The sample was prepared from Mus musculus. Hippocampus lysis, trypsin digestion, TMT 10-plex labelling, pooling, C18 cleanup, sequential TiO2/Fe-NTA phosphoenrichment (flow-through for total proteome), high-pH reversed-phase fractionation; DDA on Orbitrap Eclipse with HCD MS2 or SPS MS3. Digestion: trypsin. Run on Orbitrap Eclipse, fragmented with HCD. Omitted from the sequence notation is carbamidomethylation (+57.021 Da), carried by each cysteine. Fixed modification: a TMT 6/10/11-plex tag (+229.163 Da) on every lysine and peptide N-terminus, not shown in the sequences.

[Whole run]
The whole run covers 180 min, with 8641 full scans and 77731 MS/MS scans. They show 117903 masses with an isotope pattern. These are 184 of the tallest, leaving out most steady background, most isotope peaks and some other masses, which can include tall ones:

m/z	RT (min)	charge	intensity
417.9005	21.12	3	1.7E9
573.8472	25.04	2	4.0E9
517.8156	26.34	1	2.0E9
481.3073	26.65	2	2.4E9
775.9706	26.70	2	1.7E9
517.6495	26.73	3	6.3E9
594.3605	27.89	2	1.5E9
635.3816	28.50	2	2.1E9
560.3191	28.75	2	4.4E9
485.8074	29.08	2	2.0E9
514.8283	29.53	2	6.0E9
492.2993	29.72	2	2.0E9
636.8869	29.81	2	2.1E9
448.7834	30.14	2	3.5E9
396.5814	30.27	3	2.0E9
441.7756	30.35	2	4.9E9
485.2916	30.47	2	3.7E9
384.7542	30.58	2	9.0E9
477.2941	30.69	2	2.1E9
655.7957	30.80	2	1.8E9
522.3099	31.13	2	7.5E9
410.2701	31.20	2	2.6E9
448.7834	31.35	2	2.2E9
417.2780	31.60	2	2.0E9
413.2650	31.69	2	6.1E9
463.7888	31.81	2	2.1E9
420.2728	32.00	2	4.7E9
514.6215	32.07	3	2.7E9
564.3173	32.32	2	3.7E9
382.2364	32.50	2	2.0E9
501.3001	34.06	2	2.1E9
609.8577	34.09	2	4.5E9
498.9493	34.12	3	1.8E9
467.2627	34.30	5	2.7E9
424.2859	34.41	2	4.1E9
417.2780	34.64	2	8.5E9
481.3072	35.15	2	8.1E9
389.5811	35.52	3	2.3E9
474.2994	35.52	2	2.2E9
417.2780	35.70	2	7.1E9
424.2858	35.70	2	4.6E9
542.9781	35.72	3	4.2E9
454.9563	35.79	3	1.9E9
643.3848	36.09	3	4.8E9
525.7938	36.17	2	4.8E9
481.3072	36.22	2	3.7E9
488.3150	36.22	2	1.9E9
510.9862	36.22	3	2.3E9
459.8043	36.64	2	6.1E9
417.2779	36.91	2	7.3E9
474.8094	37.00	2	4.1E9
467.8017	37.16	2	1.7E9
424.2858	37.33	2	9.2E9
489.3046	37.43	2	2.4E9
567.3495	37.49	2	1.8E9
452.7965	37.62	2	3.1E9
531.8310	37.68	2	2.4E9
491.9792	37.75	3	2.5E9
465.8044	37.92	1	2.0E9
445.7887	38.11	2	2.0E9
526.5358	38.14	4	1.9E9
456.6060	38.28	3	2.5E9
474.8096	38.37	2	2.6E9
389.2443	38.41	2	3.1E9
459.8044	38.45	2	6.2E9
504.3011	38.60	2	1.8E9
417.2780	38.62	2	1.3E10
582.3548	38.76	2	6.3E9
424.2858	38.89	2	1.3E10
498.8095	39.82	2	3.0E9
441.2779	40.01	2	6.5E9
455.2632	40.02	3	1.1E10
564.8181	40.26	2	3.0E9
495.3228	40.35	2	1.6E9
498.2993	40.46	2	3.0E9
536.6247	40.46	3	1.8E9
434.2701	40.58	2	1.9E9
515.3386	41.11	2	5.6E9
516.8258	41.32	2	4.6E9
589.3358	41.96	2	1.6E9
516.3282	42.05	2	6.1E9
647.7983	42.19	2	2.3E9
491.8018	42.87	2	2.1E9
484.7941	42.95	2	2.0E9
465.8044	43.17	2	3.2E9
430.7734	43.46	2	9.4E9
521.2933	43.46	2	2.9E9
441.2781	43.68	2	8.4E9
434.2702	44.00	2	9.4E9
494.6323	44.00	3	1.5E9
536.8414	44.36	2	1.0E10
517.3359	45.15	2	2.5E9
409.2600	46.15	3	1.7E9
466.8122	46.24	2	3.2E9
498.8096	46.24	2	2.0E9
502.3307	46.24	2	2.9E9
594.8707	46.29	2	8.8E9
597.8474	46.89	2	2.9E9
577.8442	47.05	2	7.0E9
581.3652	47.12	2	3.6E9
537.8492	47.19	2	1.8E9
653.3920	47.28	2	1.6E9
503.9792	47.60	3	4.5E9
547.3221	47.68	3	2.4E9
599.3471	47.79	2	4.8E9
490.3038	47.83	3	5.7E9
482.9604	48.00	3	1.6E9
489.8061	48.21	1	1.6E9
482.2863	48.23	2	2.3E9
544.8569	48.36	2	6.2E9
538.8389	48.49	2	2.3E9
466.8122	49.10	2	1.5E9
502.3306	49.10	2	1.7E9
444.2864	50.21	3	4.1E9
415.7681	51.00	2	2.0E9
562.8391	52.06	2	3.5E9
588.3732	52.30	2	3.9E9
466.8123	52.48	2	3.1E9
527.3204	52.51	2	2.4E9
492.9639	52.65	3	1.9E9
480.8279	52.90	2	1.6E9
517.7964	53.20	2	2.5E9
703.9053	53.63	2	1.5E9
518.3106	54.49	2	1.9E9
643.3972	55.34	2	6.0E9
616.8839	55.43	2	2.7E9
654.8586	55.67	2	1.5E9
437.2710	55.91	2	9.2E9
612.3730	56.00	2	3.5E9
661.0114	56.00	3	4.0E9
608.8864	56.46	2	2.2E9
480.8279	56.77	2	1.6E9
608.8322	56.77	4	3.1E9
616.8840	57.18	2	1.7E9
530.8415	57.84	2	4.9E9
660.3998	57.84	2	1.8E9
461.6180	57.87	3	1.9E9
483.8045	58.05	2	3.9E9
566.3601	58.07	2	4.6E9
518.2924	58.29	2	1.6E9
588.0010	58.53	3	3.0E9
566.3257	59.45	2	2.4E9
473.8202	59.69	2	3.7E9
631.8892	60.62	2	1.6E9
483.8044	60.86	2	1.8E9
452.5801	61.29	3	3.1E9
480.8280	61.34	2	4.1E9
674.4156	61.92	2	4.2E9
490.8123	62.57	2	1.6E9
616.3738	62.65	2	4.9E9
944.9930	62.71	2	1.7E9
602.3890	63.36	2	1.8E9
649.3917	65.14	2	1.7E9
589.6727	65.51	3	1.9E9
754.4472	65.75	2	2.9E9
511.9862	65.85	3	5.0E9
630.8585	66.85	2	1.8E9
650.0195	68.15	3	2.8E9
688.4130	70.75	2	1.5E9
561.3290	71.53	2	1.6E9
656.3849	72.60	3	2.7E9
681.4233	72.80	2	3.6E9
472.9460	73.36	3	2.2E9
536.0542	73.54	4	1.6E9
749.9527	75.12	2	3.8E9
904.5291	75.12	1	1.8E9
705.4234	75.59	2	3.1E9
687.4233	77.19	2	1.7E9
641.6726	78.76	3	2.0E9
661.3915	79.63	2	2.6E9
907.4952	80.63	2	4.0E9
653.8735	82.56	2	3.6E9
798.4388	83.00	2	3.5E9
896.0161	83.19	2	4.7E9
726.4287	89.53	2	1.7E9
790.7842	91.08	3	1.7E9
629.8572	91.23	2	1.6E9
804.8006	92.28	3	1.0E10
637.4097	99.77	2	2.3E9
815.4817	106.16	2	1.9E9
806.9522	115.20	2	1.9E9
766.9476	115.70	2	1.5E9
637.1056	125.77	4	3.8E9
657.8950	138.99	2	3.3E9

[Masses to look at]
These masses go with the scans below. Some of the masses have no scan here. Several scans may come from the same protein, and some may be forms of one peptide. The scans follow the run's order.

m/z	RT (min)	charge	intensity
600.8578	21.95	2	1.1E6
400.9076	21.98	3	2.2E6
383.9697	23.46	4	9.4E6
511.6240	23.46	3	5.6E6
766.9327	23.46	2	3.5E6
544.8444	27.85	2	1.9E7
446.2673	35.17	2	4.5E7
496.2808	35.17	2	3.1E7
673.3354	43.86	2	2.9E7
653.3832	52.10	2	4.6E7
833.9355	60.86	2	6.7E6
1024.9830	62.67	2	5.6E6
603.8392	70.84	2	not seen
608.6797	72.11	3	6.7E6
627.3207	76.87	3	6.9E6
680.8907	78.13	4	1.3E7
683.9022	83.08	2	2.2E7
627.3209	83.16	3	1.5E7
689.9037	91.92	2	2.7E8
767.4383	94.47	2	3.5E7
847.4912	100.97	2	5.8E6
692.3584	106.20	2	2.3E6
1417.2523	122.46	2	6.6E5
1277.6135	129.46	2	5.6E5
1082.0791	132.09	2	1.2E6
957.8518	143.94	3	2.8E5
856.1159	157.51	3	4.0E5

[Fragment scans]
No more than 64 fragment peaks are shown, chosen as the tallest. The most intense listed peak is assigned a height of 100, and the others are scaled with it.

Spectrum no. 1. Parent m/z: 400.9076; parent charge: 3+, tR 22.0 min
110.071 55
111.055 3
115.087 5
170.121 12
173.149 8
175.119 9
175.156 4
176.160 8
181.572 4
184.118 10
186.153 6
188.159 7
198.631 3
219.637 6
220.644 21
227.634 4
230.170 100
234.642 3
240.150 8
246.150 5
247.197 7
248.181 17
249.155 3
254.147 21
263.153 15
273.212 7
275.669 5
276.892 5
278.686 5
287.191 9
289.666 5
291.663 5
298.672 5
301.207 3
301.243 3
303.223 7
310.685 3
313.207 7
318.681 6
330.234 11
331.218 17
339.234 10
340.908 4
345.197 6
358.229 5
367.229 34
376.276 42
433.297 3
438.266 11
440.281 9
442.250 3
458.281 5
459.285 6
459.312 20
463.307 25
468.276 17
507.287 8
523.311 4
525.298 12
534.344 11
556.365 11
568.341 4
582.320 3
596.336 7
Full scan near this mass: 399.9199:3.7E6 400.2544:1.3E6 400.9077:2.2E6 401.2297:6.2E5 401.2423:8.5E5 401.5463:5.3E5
Top hit: HASAAASK
Conf.: 99%
Annotated peaks:
cleaved tag: 230.170
immonium H: 110.071
y1: 376.276
b1: 367.229
y2: 463.307
b3-H2O^2+: 254.147
b3^2+: 263.153
b3: 525.298
y3: 534.344
b2: 438.266
b1^2+: 184.118
a1: 339.234
b3-H2O: 507.287
b4: 596.336
b2^2+: 219.637
b4^2+: 298.672
b4-H2O^2+: 289.666
a4: 568.341

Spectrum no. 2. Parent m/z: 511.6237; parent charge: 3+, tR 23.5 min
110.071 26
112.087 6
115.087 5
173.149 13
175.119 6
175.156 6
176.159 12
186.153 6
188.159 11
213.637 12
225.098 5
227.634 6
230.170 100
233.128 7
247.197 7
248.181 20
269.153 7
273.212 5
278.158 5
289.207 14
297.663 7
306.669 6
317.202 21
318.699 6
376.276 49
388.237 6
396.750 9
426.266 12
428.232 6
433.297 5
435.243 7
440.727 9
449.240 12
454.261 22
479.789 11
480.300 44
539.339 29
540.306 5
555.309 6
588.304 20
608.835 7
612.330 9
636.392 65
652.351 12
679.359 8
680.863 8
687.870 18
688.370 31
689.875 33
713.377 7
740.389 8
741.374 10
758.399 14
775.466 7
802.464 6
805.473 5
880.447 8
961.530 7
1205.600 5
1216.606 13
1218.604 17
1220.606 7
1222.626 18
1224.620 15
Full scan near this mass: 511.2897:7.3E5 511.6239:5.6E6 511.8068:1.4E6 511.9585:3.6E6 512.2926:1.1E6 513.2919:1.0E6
Top hit: SHTGERPYK
Conf.: 99%
Annotated peaks:
cleaved tag: 230.170
y3: 636.392
y1: 376.276
y2: 539.339
immonium H: 110.071
b2: 454.261
b1: 317.202
a1: 289.207
b6^2+: 449.240
a2: 426.266
b5: 741.374
b4: 612.330
b6-NH3^2+: 440.727
y4^2+: 396.750
b6-NH3: 880.447
b4-H2O^2+: 297.663
y4-NH3: 775.466
b3-H2O^2+: 269.153
y6-NH3: 961.530
y8^2+: 608.835
a5: 713.377
b4^2+: 306.669
b3: 555.309
immonium R-NH3: 112.087
y3^2+: 318.699
y4-NH3^2+: 388.237
b2^2+: 227.634
y7^2+: 540.306
b3^2+: 278.158

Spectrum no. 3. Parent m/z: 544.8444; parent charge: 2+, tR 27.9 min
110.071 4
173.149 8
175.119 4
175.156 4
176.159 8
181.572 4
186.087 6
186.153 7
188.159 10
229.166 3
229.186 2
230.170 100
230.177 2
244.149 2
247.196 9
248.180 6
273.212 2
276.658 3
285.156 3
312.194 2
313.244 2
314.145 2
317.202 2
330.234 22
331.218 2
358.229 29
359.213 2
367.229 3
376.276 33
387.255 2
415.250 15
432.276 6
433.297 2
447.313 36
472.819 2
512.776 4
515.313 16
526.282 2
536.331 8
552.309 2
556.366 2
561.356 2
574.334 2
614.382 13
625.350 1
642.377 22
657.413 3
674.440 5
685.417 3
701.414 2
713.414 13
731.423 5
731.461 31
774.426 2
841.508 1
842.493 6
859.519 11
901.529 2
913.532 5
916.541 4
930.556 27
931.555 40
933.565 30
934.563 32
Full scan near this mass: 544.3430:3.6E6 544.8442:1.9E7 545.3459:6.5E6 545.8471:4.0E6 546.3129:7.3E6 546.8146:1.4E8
Top hit: no peptide assigned

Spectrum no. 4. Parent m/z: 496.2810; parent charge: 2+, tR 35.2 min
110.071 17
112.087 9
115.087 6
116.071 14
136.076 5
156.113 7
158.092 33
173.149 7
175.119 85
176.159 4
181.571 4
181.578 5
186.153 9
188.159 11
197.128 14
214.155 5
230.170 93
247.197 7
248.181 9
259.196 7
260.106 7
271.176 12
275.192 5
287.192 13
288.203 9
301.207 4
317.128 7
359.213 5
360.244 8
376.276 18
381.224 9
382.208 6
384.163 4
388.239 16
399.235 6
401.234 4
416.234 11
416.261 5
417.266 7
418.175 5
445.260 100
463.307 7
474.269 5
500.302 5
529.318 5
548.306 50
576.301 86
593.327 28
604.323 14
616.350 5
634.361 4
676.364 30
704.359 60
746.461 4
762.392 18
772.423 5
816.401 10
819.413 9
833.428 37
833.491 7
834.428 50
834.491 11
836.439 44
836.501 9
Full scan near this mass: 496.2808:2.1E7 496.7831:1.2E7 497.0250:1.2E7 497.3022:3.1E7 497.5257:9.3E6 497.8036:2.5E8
Top hit: GTGMQIR
Conf.: 99%
Annotated peaks:
b3: 445.260
cleaved tag: 230.170
b4: 576.301
y1: 175.119
b5: 704.359
a4: 548.306
y1-NH3: 158.092
a5: 676.364
b2: 388.239
y5: 604.323
b1: 287.192
y2-NH3: 271.176
y2: 288.203
immonium R-NH3: 112.087
a2: 360.244
a3: 417.266
a1: 259.196
int(GMQ): 317.128
int(MQ): 260.106
y3-NH3: 399.235
int(TGMQ): 418.175
y3: 416.261

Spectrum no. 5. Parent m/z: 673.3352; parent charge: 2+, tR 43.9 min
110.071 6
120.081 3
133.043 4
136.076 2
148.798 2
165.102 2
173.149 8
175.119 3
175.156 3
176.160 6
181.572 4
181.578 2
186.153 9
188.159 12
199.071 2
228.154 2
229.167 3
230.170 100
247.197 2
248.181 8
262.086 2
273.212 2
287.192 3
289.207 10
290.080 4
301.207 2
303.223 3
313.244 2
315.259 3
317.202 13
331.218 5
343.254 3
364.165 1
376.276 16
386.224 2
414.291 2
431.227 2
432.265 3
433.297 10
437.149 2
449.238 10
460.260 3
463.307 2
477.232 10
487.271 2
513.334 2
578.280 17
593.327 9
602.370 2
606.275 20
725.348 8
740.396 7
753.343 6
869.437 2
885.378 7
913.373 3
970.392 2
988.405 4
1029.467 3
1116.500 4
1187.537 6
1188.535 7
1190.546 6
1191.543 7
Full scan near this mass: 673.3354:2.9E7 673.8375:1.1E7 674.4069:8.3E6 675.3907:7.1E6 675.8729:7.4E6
Top hit: SCEFCGK
Conf.: 99%
Annotated peaks:
cleaved tag: 230.170
b3: 606.275
a3: 578.280
y1: 376.276
b1: 317.202
y2: 433.297
a2: 449.238
a1: 289.207
b2: 477.232
y3: 593.327
a4: 725.348
a5: 885.378
y4: 740.396
b4: 753.343
immonium C(cam): 133.043
b5: 913.373
y6: 1029.467
immonium F: 120.081
y5: 869.437
b6: 970.392
int(CEF): 437.149

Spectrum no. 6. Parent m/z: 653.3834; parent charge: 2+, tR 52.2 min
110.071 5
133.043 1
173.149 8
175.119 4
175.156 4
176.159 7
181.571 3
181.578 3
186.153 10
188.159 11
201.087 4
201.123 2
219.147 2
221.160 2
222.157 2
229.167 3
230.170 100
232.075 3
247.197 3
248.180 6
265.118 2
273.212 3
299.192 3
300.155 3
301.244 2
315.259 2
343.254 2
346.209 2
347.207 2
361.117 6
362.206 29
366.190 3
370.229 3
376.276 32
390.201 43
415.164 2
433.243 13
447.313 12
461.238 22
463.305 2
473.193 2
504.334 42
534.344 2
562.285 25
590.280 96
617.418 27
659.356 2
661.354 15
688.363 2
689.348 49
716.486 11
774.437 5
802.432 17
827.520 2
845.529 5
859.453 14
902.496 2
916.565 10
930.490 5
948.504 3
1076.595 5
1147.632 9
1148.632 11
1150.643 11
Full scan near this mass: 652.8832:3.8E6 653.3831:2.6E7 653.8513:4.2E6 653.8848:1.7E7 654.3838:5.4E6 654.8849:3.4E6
Top hit: CAEVIGAK
Conf.: 99%
Annotated peaks:
cleaved tag: 230.170
b3: 590.280
b4: 689.348
b1: 390.201
y3: 504.334
y1: 376.276
a1: 362.206
y4: 617.418
a3: 562.285
b2: 461.238
b5: 802.432
a4: 661.354
b6: 859.453
a2: 433.243
y2: 447.313
y5: 716.486
y7: 916.565
b7: 930.490
y6: 845.529
a5: 774.437
int(AE): 201.087
int(AEV): 300.155
a7: 902.496
y6-H2O: 827.520
immonium C(cam): 133.043

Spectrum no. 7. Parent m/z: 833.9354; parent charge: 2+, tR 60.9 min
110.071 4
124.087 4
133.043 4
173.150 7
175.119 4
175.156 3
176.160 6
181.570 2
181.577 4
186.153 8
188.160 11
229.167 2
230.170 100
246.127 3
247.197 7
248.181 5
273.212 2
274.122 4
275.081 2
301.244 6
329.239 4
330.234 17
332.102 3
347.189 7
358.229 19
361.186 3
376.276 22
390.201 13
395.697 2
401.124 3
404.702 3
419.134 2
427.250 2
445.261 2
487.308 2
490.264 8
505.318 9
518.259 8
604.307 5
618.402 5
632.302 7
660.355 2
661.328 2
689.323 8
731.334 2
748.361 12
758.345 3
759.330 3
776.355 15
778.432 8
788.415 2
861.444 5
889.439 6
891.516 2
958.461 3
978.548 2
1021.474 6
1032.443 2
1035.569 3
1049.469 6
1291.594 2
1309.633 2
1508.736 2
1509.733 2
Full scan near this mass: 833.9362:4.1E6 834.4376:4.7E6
Top hit: QCNGSLCLEK
Conf.: 99%
Annotated peaks:
cleaved tag: 230.170
y1: 376.276
b1: 358.229
a1: 330.234
b5: 776.355
a5: 748.361
y2: 505.318
b4: 689.323
y4: 778.432
b2: 518.259
a2: 490.264
b3: 632.302
a7: 1021.474
b7: 1049.469
b6: 889.439
a6: 861.444
a3: 604.307
y3: 618.402
immonium C(cam): 133.043
b5-H2O: 758.345
int(CNG): 332.102
b5-NH3: 759.330
y7: 1035.569
y5: 891.516
b7-NH3: 1032.443
y2-H2O: 487.308
a4: 661.328
y9: 1309.633
int(CNGS): 419.134
b9: 1291.594
y6: 978.548

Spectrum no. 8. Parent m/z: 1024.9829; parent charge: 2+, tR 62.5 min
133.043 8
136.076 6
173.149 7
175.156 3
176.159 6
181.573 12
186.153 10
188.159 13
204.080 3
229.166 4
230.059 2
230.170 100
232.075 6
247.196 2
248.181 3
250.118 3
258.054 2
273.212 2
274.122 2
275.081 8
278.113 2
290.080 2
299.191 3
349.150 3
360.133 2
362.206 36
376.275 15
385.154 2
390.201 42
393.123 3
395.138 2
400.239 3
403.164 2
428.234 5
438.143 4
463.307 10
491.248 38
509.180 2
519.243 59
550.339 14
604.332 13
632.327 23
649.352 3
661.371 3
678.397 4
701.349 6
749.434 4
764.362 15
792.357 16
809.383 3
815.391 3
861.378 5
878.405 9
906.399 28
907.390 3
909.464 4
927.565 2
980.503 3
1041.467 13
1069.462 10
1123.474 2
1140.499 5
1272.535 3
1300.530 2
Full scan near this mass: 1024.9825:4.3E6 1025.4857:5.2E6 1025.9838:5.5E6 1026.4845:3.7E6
Top hit: CELCNYACAQSSK
Conf.: 99%
Annotated peaks:
cleaved tag: 230.170
b2: 519.243
b1: 390.201
a2: 491.248
a1: 362.206
b5: 906.399
b3: 632.327
b4: 792.357
y1: 376.275
a4: 764.362
y3: 550.339
a3: 604.332
a6: 1041.467
b6: 1069.462
y2: 463.307
a5: 878.405
int(CN): 275.081
immonium C(cam): 133.043
immonium Y: 136.076
int(AC): 232.075
b7: 1140.499
y5: 749.434
int(CNY): 438.143
y4: 678.397
y6: 909.464
int(AC-CO): 204.080
int(NYA): 349.150
a8: 1272.535
int(NY-CO): 250.118
y7: 980.503
y4-NH3: 661.371
int(ELC-H2O): 385.154
int(CAQ): 360.133
int(NY): 278.113
b8: 1300.530
int(LC): 274.122
int(ELC): 403.164
int(YAC): 395.138
int(CNYA): 509.180
b7-NH3: 1123.474

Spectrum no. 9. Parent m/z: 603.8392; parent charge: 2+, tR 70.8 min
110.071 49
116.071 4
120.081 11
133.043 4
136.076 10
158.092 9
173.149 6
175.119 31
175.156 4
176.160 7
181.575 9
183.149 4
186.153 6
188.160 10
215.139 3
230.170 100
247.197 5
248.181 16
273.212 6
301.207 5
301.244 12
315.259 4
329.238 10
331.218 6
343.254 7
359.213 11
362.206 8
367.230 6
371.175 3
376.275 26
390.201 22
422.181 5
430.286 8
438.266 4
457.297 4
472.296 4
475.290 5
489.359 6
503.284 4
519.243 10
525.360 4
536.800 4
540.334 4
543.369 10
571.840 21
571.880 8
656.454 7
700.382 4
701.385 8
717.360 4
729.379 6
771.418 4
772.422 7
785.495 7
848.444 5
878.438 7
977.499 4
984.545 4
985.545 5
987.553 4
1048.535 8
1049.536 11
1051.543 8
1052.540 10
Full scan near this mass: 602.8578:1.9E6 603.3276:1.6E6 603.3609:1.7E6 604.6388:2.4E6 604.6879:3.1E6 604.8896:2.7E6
Top hit: VTLLECSR
Conf.: 99%
Annotated peaks:
cleaved tag: 230.170
y1: 175.119
a1: 301.244
b3: 543.369
b1: 329.238
y1-NH3: 158.092
b2: 430.286
b5: 785.495
y7: 878.438
b4: 656.454
y3: 422.181
immonium C(cam): 133.043
b3-H2O: 525.360

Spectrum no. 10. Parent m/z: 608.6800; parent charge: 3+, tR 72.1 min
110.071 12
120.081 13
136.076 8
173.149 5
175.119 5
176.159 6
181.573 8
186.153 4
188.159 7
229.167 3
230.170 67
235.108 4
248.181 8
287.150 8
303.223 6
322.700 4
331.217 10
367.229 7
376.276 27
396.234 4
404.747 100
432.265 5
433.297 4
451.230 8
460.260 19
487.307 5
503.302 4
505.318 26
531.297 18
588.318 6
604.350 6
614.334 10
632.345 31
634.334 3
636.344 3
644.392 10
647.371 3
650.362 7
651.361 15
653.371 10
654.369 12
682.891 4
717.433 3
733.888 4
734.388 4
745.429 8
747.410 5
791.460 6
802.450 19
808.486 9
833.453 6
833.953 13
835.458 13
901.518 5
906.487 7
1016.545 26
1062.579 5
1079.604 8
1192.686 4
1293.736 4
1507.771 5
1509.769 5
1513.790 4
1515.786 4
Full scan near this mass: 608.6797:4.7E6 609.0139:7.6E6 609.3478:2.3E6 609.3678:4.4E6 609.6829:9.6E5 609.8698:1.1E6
Top hit: TEATIGVDFREK
Conf.: 99%
Annotated peaks:
y4^2+: 404.747
cleaved tag: 230.170
b4: 632.345
y1: 376.276
b8: 1016.545
y2: 505.318
b6: 802.450
b2: 460.260
b3: 531.297
b10-H2O^2+: 651.361
immonium F: 120.081
b1: 331.217
y3-NH3: 644.392
b4-H2O: 614.334
y4: 808.486
b5: 745.429
y7: 1079.604
y5-NH3: 906.487
a4: 604.350
a1: 303.223
y4-NH3: 791.460
y7-NH3: 1062.579
a2: 432.265
y2-H2O: 487.307
b7: 901.518
y11^2+: 747.410
a3: 503.302
y3-NH3^2+: 322.700
y4-NH3^2+: 396.234
y10^2+: 682.891
y8: 1192.686
y9: 1293.736
a5: 717.433
y9^2+: 647.371

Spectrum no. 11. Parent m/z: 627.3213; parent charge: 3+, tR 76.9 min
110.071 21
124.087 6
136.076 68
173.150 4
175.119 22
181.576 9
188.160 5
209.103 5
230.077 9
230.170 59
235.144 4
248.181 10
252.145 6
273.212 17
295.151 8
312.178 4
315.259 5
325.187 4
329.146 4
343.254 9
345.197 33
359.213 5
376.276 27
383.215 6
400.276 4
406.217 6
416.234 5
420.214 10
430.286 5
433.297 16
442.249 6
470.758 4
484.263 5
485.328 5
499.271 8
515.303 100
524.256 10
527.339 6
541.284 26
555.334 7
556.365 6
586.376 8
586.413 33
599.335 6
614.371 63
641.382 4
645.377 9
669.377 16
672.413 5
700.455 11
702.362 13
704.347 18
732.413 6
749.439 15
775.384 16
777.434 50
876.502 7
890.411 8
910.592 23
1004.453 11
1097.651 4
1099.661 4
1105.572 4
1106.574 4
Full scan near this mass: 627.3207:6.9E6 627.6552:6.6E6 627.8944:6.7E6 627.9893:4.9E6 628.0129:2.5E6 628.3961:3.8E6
Top hit: none found

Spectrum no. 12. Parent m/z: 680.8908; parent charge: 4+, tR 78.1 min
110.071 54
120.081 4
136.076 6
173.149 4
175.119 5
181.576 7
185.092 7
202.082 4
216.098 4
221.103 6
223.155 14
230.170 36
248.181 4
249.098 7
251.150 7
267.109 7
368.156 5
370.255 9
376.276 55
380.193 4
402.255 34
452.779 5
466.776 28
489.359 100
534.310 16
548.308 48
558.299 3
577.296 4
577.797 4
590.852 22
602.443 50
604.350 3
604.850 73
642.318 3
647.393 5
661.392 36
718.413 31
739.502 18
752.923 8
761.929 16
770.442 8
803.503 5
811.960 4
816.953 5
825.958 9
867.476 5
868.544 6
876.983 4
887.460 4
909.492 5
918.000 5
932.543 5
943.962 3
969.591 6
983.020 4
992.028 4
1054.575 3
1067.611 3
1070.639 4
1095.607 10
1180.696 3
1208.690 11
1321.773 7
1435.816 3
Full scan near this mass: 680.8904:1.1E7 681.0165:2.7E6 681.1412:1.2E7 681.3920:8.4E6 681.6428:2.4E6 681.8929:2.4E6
Top hit: TKDEYLINSQTTEHIIK
Conf.: 99%
Annotated peaks:
y2: 489.359
b6^2+: 604.850
y1: 376.276
immonium H: 110.071
y3: 602.443
b5^2+: 548.308
b7^2+: 661.392
cleaved tag: 230.170
b3^2+: 402.255
b8^2+: 718.413
b4^2+: 466.776
y8-H2O^2+: 590.852
y4: 739.502
b9^2+: 761.929
int(HI-CO): 223.155
b6: 1208.690
b5: 1095.607
y4^2+: 370.255
b10^2+: 825.958
b9-H2O^2+: 752.923
int(EH): 267.109
b7: 1321.773
int(HI): 251.150
int(EH-H2O): 249.098
y5: 868.544
y6: 969.591
immonium Y: 136.076
b11-H2O^2+: 867.476
b3: 803.503
b4: 932.543
b12-H2O^2+: 918.000
int(TEH): 368.156
b10-H2O^2+: 816.953
int(SQ): 216.098
y7: 1070.639
int(NS): 202.082
b13-NH3^2+: 983.020
int(EHI): 380.193
y8-H2O: 1180.696
a5: 1067.611
b8: 1435.816

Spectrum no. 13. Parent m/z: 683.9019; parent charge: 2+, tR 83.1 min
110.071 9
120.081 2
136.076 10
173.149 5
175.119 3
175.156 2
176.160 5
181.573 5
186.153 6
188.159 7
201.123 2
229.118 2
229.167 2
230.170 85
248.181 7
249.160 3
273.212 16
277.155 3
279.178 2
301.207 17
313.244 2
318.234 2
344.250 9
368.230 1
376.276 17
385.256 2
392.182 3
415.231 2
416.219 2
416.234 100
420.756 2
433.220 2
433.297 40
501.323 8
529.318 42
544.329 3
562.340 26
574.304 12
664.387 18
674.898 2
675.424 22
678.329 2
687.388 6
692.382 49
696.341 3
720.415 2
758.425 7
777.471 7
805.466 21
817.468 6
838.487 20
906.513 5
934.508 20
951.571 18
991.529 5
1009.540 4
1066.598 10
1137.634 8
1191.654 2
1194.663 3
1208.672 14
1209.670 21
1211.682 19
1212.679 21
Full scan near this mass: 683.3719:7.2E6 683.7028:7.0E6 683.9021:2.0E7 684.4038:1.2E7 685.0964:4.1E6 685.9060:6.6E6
Top hit: ADLYLEGK
Conf.: 99%
Annotated peaks:
b2: 416.234
cleaved tag: 230.170
b4: 692.382
b3: 529.318
y2: 433.297
y3: 562.340
y4: 675.424
b5: 805.466
b6: 934.508
y5: 838.487
y6: 951.571
a4: 664.387
y1: 376.276
b1: 301.207
a1: 273.212
y7: 1066.598
immonium Y: 136.076
a3: 501.323
a5: 777.471
b7: 991.529
a6: 906.513
y3-H2O: 544.329
int(LY-CO): 249.160
int(DLY): 392.182
int(LY): 277.155
precursor-H2O^2+: 674.898
int(DL): 229.118
int(DL-CO): 201.123
Likely also present: AASDIAMTELPPTHPIR (3+), giving y1 175.119, y3 385.256, b4 574.304, b5 687.388, y6 720.415, b6 758.425, y7 817.468

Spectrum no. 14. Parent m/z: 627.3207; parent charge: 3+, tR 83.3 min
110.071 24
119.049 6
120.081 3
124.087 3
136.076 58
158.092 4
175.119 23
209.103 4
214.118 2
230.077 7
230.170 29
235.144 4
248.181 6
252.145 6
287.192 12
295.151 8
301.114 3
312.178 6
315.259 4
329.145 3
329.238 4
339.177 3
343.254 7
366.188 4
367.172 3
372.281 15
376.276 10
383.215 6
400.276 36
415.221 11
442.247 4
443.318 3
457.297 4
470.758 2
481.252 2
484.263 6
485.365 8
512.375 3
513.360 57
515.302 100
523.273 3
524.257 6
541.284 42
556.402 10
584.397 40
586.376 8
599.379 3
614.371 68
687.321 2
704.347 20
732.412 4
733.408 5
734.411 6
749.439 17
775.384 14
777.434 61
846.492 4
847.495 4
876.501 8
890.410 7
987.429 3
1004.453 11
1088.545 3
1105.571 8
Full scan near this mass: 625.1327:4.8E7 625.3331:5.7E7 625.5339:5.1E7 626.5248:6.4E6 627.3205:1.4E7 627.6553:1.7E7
Top hit: none found

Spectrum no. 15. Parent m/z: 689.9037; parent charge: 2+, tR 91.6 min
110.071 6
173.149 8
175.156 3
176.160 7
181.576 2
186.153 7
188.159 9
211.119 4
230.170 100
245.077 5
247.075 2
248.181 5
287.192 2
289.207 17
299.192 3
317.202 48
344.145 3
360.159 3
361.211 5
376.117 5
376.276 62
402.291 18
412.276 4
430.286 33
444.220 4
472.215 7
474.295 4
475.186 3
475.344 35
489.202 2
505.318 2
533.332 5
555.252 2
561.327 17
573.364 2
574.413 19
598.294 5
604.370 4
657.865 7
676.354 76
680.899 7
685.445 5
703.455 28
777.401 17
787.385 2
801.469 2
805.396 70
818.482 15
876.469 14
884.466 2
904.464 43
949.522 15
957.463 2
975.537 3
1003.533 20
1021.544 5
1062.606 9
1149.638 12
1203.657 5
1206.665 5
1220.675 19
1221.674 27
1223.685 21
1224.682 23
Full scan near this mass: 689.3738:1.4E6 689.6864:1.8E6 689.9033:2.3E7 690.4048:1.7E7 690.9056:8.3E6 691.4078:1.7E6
Top hit: SLMDEVVK
Conf.: 99%
Annotated peaks:
cleaved tag: 230.170
b4: 676.354
b5: 805.396
y1: 376.276
b1: 317.202
b6: 904.464
y2: 475.344
b2: 430.286
y4: 703.455
b7: 1003.533
y3: 574.413
a2: 402.291
b3: 561.327
a1: 289.207
a5: 777.401
y6: 949.522
y5: 818.482
a6: 876.469
y7: 1062.606
precursor-H2O^2+: 680.899
a3: 533.332
y4-H2O: 685.445
int(MDE): 376.117
int(DE): 245.077
b2-H2O: 412.276
int(DEV): 344.145
int(MDEV): 475.186
a7: 975.537
int(LMD): 360.159
int(LMDE): 489.202
int(MD): 247.075
b5-H2O: 787.385

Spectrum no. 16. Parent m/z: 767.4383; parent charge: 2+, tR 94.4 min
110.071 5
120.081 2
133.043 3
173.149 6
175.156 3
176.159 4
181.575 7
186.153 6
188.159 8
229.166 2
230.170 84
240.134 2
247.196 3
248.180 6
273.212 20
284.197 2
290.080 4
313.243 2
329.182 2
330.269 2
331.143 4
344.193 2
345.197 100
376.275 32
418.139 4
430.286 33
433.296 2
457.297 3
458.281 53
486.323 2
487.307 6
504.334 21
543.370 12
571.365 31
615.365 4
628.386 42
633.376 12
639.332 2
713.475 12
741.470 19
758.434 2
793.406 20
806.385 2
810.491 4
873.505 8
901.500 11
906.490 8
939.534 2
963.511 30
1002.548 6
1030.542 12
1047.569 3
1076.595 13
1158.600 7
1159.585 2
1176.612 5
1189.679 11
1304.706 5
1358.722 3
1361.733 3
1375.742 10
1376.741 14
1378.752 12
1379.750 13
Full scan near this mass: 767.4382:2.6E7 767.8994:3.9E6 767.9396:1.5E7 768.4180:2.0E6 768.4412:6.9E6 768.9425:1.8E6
Top hit: DLLGLCEQK
Conf.: 99%
Annotated peaks:
b1: 345.197
cleaved tag: 230.170
b2: 458.281
b4: 628.386
a2: 430.286
y1: 376.275
b3: 571.365
y6: 963.511
y2: 504.334
y4: 793.406
b5: 741.470
y7: 1076.595
b7: 1030.542
y3: 633.376
a3: 543.370
a5: 713.475
y8: 1189.679
b6: 901.500
y5: 906.490
a6: 873.505
b8: 1158.600
y2-NH3: 487.307
a7: 1002.548
int(CE): 290.080
y3-H2O: 615.365
int(CEQ): 418.139
int(GLC): 331.143
immonium C(cam): 133.043
precursor-H2O^2+: 758.434
int(LLG): 284.197
y2-H2O: 486.323

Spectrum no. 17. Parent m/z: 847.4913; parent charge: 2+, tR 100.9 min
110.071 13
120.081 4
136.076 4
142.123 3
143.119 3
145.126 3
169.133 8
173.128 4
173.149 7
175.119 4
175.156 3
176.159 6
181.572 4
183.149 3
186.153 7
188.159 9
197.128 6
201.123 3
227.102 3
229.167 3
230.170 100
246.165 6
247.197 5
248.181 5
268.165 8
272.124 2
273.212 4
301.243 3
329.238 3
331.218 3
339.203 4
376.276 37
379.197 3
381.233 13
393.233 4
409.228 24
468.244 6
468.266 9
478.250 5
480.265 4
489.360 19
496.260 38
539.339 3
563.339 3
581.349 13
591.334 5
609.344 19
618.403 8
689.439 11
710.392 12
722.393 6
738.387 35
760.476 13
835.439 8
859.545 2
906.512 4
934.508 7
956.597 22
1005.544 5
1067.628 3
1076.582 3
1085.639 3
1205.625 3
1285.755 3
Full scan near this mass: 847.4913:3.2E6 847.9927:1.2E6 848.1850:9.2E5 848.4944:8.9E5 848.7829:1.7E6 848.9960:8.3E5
Top hit: not identified

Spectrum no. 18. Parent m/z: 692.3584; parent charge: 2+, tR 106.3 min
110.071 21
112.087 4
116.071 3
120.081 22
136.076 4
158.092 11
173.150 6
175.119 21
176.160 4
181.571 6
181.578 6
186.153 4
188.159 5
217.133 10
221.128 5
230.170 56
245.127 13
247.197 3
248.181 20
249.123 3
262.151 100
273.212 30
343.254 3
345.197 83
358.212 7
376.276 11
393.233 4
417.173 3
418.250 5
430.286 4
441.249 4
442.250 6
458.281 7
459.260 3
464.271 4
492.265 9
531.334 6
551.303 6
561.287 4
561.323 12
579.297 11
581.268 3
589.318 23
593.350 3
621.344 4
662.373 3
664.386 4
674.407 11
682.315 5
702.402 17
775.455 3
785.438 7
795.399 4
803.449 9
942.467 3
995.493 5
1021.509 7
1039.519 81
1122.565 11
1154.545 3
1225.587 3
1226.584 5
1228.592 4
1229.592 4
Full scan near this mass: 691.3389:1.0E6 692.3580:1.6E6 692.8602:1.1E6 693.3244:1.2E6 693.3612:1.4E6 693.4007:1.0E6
Top hit: DPFLTFGDSR
Conf.: 99%
Annotated peaks:
y2: 262.151
b1: 345.197
y9: 1039.519
cleaved tag: 230.170
b3: 589.318
immonium F: 120.081
y1: 175.119
b4: 702.402
y2-NH3: 245.127
a3: 561.323
y1-NH3: 158.092
a4: 674.407
b8: 1122.565
b5: 803.449
y9-H2O: 1021.509
int(PFL): 358.212
b5-H2O: 785.438
b2: 442.250
int(TF-CO): 221.128
y6: 682.315
y7: 795.399
immonium R-NH3: 112.087
int(PFLT): 459.260
y5: 581.268
y8: 942.467
int(TF): 249.123
a5: 775.455
y4-NH3: 417.173

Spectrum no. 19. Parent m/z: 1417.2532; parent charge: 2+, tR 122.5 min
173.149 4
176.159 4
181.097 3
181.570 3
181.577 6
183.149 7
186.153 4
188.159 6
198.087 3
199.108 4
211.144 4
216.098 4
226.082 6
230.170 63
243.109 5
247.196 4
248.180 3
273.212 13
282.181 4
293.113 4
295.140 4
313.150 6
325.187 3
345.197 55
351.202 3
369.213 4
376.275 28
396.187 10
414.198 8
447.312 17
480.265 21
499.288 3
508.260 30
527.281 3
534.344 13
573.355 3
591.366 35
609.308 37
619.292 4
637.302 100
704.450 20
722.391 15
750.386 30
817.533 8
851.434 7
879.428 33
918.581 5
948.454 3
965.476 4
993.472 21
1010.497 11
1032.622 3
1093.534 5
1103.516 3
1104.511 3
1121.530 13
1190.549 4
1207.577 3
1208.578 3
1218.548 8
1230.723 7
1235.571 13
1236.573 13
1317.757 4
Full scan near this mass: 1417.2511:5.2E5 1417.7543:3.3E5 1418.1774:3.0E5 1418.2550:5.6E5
Top hit: DYEIENQNPLASPTNTLLGSAK
Conf.: 99%
Annotated peaks:
b3: 637.302
cleaved tag: 230.170
b1: 345.197
a3: 609.308
y4: 591.366
b5: 879.428
b2: 508.260
b4: 750.386
y1: 376.275
b6: 993.472
a2: 480.265
y5: 704.450
y2: 447.312
a4: 722.391
b8 isotope: 1236.573
b8: 1235.571
y3: 534.344
b7: 1121.530
y6: 817.533
b8-NH3: 1218.548
int(PTNT): 414.198
int(PL-CO): 183.149
y10: 1230.723
a5: 851.434
int(PTN): 313.150
a7: 1093.534
int(NQ): 243.109
y7: 918.581
int(PTN-H2O): 295.140
int(PLAS): 369.213
y11: 1317.757
int(PL): 211.144
a6: 965.476
int(PLA): 282.181
int(TN): 216.098
int(YE): 293.113
int(PT): 199.108
b3-H2O: 619.292
y8: 1032.622
b7-NH3: 1104.511
int(NPL): 325.187
int(PT-H2O): 181.097
int(PTNTL): 527.281
a8 isotope: 1208.578
b7-H2O: 1103.516
a8: 1207.577
int(TN-H2O): 198.087
y4-H2O: 573.355

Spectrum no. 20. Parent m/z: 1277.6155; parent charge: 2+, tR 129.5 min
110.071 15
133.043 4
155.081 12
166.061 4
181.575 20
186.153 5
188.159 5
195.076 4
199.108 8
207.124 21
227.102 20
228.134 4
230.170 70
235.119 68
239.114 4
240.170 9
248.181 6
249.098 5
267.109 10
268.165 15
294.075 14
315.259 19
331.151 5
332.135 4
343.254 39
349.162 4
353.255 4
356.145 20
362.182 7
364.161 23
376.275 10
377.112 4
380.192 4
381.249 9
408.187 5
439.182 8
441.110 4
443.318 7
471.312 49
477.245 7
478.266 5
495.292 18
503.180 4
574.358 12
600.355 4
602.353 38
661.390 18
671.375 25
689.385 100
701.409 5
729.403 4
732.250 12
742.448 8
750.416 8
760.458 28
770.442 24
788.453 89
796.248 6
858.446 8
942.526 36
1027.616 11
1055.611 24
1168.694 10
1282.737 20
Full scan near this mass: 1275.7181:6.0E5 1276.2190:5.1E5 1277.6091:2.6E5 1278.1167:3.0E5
Top hit: LQMSVPGILNPHEIPEEM[+15.9949]CD
Conf.: 99%
Annotated peaks:
b4: 689.385
b5: 788.453
cleaved tag: 230.170
int(PH): 235.119
b2: 471.312
b1: 343.254
b3: 602.353
b7: 942.526
a5: 760.458
b4-H2O: 671.375
b5-H2O: 770.442
b8: 1055.611
int(PHE): 364.161
int(PH-CO): 207.124
b10: 1282.737
int(PEE): 356.145
int(PE): 227.102
a1: 315.259
a4: 661.390
int(PGILN): 495.292
immonium H: 110.071
int(PGI): 268.165
y2: 294.075
a3: 574.358
int(PG): 155.081
y6-CH4SO: 732.250
a8: 1027.616
int(HE): 267.109
b9: 1168.694
int(PGIL): 381.249
int(PE-CO): 199.108
b12-NH3^2+: 750.416
int(PHEI): 477.245
a2: 443.318
int(HEI-H2O): 362.182
y6: 796.248
int(HE-H2O): 249.098
int(HEI): 380.192
int(HE-CO): 239.114
int(PEEM[+15.9949]): 503.180
int(LN): 228.134
immonium C(cam): 133.043
y3-CH4SO: 377.112
y3: 441.110
int(NPH): 349.162

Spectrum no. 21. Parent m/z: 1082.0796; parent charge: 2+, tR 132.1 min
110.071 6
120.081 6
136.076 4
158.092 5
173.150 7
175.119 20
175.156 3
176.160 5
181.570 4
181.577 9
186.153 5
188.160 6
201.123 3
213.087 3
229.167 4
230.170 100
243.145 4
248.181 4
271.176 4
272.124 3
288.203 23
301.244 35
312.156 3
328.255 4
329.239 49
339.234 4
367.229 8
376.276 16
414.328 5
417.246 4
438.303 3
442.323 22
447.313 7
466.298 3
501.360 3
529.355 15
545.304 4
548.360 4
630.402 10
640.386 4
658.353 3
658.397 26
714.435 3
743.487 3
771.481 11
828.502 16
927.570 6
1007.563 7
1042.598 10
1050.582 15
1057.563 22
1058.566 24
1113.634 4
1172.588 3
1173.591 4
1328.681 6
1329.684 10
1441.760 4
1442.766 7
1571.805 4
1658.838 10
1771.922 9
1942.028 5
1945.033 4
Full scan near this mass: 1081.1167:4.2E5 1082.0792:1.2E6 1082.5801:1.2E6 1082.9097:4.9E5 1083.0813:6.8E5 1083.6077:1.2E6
Top hit: VLSELGVDAQSLSAM[+15.9949]EIR
Conf.: 99%
Annotated peaks:
cleaved tag: 230.170
b1: 329.239
a1: 301.244
b4: 658.397
y10-CH4SO isotope: 1058.566
y2: 288.203
b2: 442.323
y10-CH4SO: 1057.563
y1: 175.119
b6: 828.502
b3: 529.355
b5: 771.481
b8: 1042.598
a4: 630.402
y13-CH4SO: 1328.681
b7: 927.570
y1-NH3: 158.092
a2: 414.328
y11-CH4SO isotope: 1173.591
y3: 417.246
y2-NH3: 271.176
y14-CH4SO: 1441.760
b9: 1113.634
b4-H2O: 640.386
a3: 501.360
y11-CH4SO: 1172.588
y6-CH4SO: 658.353
int(LS): 201.123
int(GVD): 272.124
a5: 743.487

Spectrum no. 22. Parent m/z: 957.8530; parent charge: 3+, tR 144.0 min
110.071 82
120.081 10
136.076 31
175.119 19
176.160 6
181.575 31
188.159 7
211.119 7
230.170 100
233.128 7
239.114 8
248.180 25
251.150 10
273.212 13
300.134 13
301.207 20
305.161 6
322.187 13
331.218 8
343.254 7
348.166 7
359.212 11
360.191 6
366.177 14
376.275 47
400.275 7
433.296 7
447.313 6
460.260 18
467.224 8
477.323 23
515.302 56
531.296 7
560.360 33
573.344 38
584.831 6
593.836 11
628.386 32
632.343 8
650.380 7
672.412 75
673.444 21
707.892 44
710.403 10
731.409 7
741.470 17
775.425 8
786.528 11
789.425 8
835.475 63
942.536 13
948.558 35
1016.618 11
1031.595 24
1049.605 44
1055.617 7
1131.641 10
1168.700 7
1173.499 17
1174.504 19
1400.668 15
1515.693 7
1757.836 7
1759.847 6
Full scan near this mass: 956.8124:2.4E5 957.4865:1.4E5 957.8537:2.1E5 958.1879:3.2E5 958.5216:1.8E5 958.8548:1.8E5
Top hit: ETLVYLTHLDYVDTEIIM[+15.9949]TK
Conf.: 99%
Annotated peaks:
cleaved tag: 230.170
immonium H: 110.071
b4: 672.412
b5: 835.475
y1: 376.275
b7: 1049.605
b10^2+: 707.892
b3: 573.344
b6: 948.558
y3-CH4SO: 560.360
immonium Y: 136.076
b7-H2O: 1031.595
y2: 477.323
y4-CH4SO: 673.444
b2: 460.260
int(HLD): 366.177
b8^2+: 593.836
b1: 359.212
y5-CH4SO: 786.528
y7-CH4SO: 1016.618
y8-CH4SO: 1131.641
int(HL): 251.150
b11^2+: 789.425
int(TH): 239.114
int(THLD): 467.224
a1: 331.218
b9^2+: 650.380
int(TH-CO): 211.119
b8-H2O^2+: 584.831

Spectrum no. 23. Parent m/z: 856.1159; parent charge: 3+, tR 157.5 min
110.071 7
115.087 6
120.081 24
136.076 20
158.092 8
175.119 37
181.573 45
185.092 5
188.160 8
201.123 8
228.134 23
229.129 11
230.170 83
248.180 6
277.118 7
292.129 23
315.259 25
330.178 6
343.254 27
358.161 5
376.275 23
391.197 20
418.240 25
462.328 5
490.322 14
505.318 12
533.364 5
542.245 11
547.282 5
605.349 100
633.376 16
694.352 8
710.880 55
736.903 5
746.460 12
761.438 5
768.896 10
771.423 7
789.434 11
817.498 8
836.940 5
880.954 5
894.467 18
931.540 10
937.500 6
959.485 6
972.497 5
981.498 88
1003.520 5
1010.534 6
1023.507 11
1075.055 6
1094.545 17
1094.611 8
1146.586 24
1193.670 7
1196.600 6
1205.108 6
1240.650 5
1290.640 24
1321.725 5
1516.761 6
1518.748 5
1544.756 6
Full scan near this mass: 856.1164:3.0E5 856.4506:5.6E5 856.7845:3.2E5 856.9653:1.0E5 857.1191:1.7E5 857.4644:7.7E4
Top hit: LFDPSLEDIGRAESIFEATAR
Conf.: 99%
Annotated peaks:
b3: 605.349
y18^2+: 981.498
cleaved tag: 230.170
y13^2+: 710.880
y1: 175.119
b1: 343.254
y4: 418.240
a1: 315.259
b8: 1146.586
y12-NH3: 1290.640
immonium F: 120.081
y8: 894.467
y10: 1094.545
b2: 490.322
b5: 789.434
int(PSLED): 542.245
y9: 1023.507
y2-NH3: 229.129
y6: 694.352
y1-NH3: 158.092
int(SL): 201.123
b5-H2O: 771.423
int(FE): 277.118
y3-NH3: 330.178
b17^2+: 1075.055
b16^2+: 1010.534
b13^2+: 836.940
y18-H2O^2+: 972.497
a2: 462.328
y5: 547.282
y14-NH3: 1518.748
int(LED): 358.161
int(PS): 185.092
b11^2+: 736.903
a5: 761.438

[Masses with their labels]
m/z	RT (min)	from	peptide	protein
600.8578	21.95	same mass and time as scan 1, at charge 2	HASAAASK	Nufip2
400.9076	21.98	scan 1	HASAAASK	Nufip2
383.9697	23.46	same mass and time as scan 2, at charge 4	SHTGERPYK	Bcl11a (or a close relative)
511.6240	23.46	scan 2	SHTGERPYK	Bcl11a (or a close relative)
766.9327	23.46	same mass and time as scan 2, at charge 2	SHTGERPYK	Bcl11a (or a close relative)
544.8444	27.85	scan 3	unlabelled	-
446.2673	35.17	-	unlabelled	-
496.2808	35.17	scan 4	GTGMQIR	Dnaja1
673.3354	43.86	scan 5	SCEFCGK	Bcl11a (or a close relative)
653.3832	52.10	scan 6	CAEVIGAK	Iars2
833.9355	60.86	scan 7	QCNGSLCLEK	Bcl11a
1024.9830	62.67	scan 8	CELCNYACAQSSK	Bcl11a (or a close relative)
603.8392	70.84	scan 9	VTLLECSR	Pdzd8
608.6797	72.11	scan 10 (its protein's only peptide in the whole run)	TEATIGVDFREK	Rab33a (rests on one peptide)
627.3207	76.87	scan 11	unlabelled	-
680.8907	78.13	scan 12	TKDEYLINSQTTEHIIK	Iars2
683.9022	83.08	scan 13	ADLYLEGK	Iars2
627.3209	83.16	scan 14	unlabelled	-
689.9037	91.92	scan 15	SLMDEVVK	Pgk1
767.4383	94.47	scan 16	DLLGLCEQK	Xpo1
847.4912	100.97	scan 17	unlabelled	-
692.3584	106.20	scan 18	DPFLTFGDSR	Bcl11a
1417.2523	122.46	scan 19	DYEIENQNPLASPTNTLLGSAK	Nufip2
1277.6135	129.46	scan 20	LQMSVPGILNPHEIPEEM[+15.9949]CD	Xpo1
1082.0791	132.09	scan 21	VLSELGVDAQSLSAM[+15.9949]EIR	Iars2
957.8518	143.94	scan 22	ETLVYLTHLDYVDTEIIM[+15.9949]TK	Xpo1
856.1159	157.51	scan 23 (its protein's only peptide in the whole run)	LFDPSLEDIGRAESIFEATAR	Gtpbp8 (rests on one peptide)

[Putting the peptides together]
- Scans 1 and 19: 2 peptides of FMR1-interacting protein NUFIP2 (Nufip2, Q5F2E7). These scans cover residues 323-330 and 615-636 of its 692 residues.
- Scans 2, 5, 7, 8 and 18: 5 peptides of BCL11 transcription factor A (Bcl11a, Q9QYE3). These scans cover residues 70-79, 378-384, 671-680 and 763-784 of its 835 residues. 3 of the peptides could also come from a close relative.
- Scans 6, 12, 13 and 21: 4 peptides of Isoleucine--tRNA ligase, mitochondrial (Iars2, Q8BIJ6). These scans cover residues 164-181, 539-555, 618-625 and 1005-1012 of its 1012 residues.
- Scans 16, 20 and 22: 3 peptides of Exportin-1 (Xpo1, Q6P5F9). These scans cover residues 459-478, 523-531 and 1052-1071 of its 1071 residues.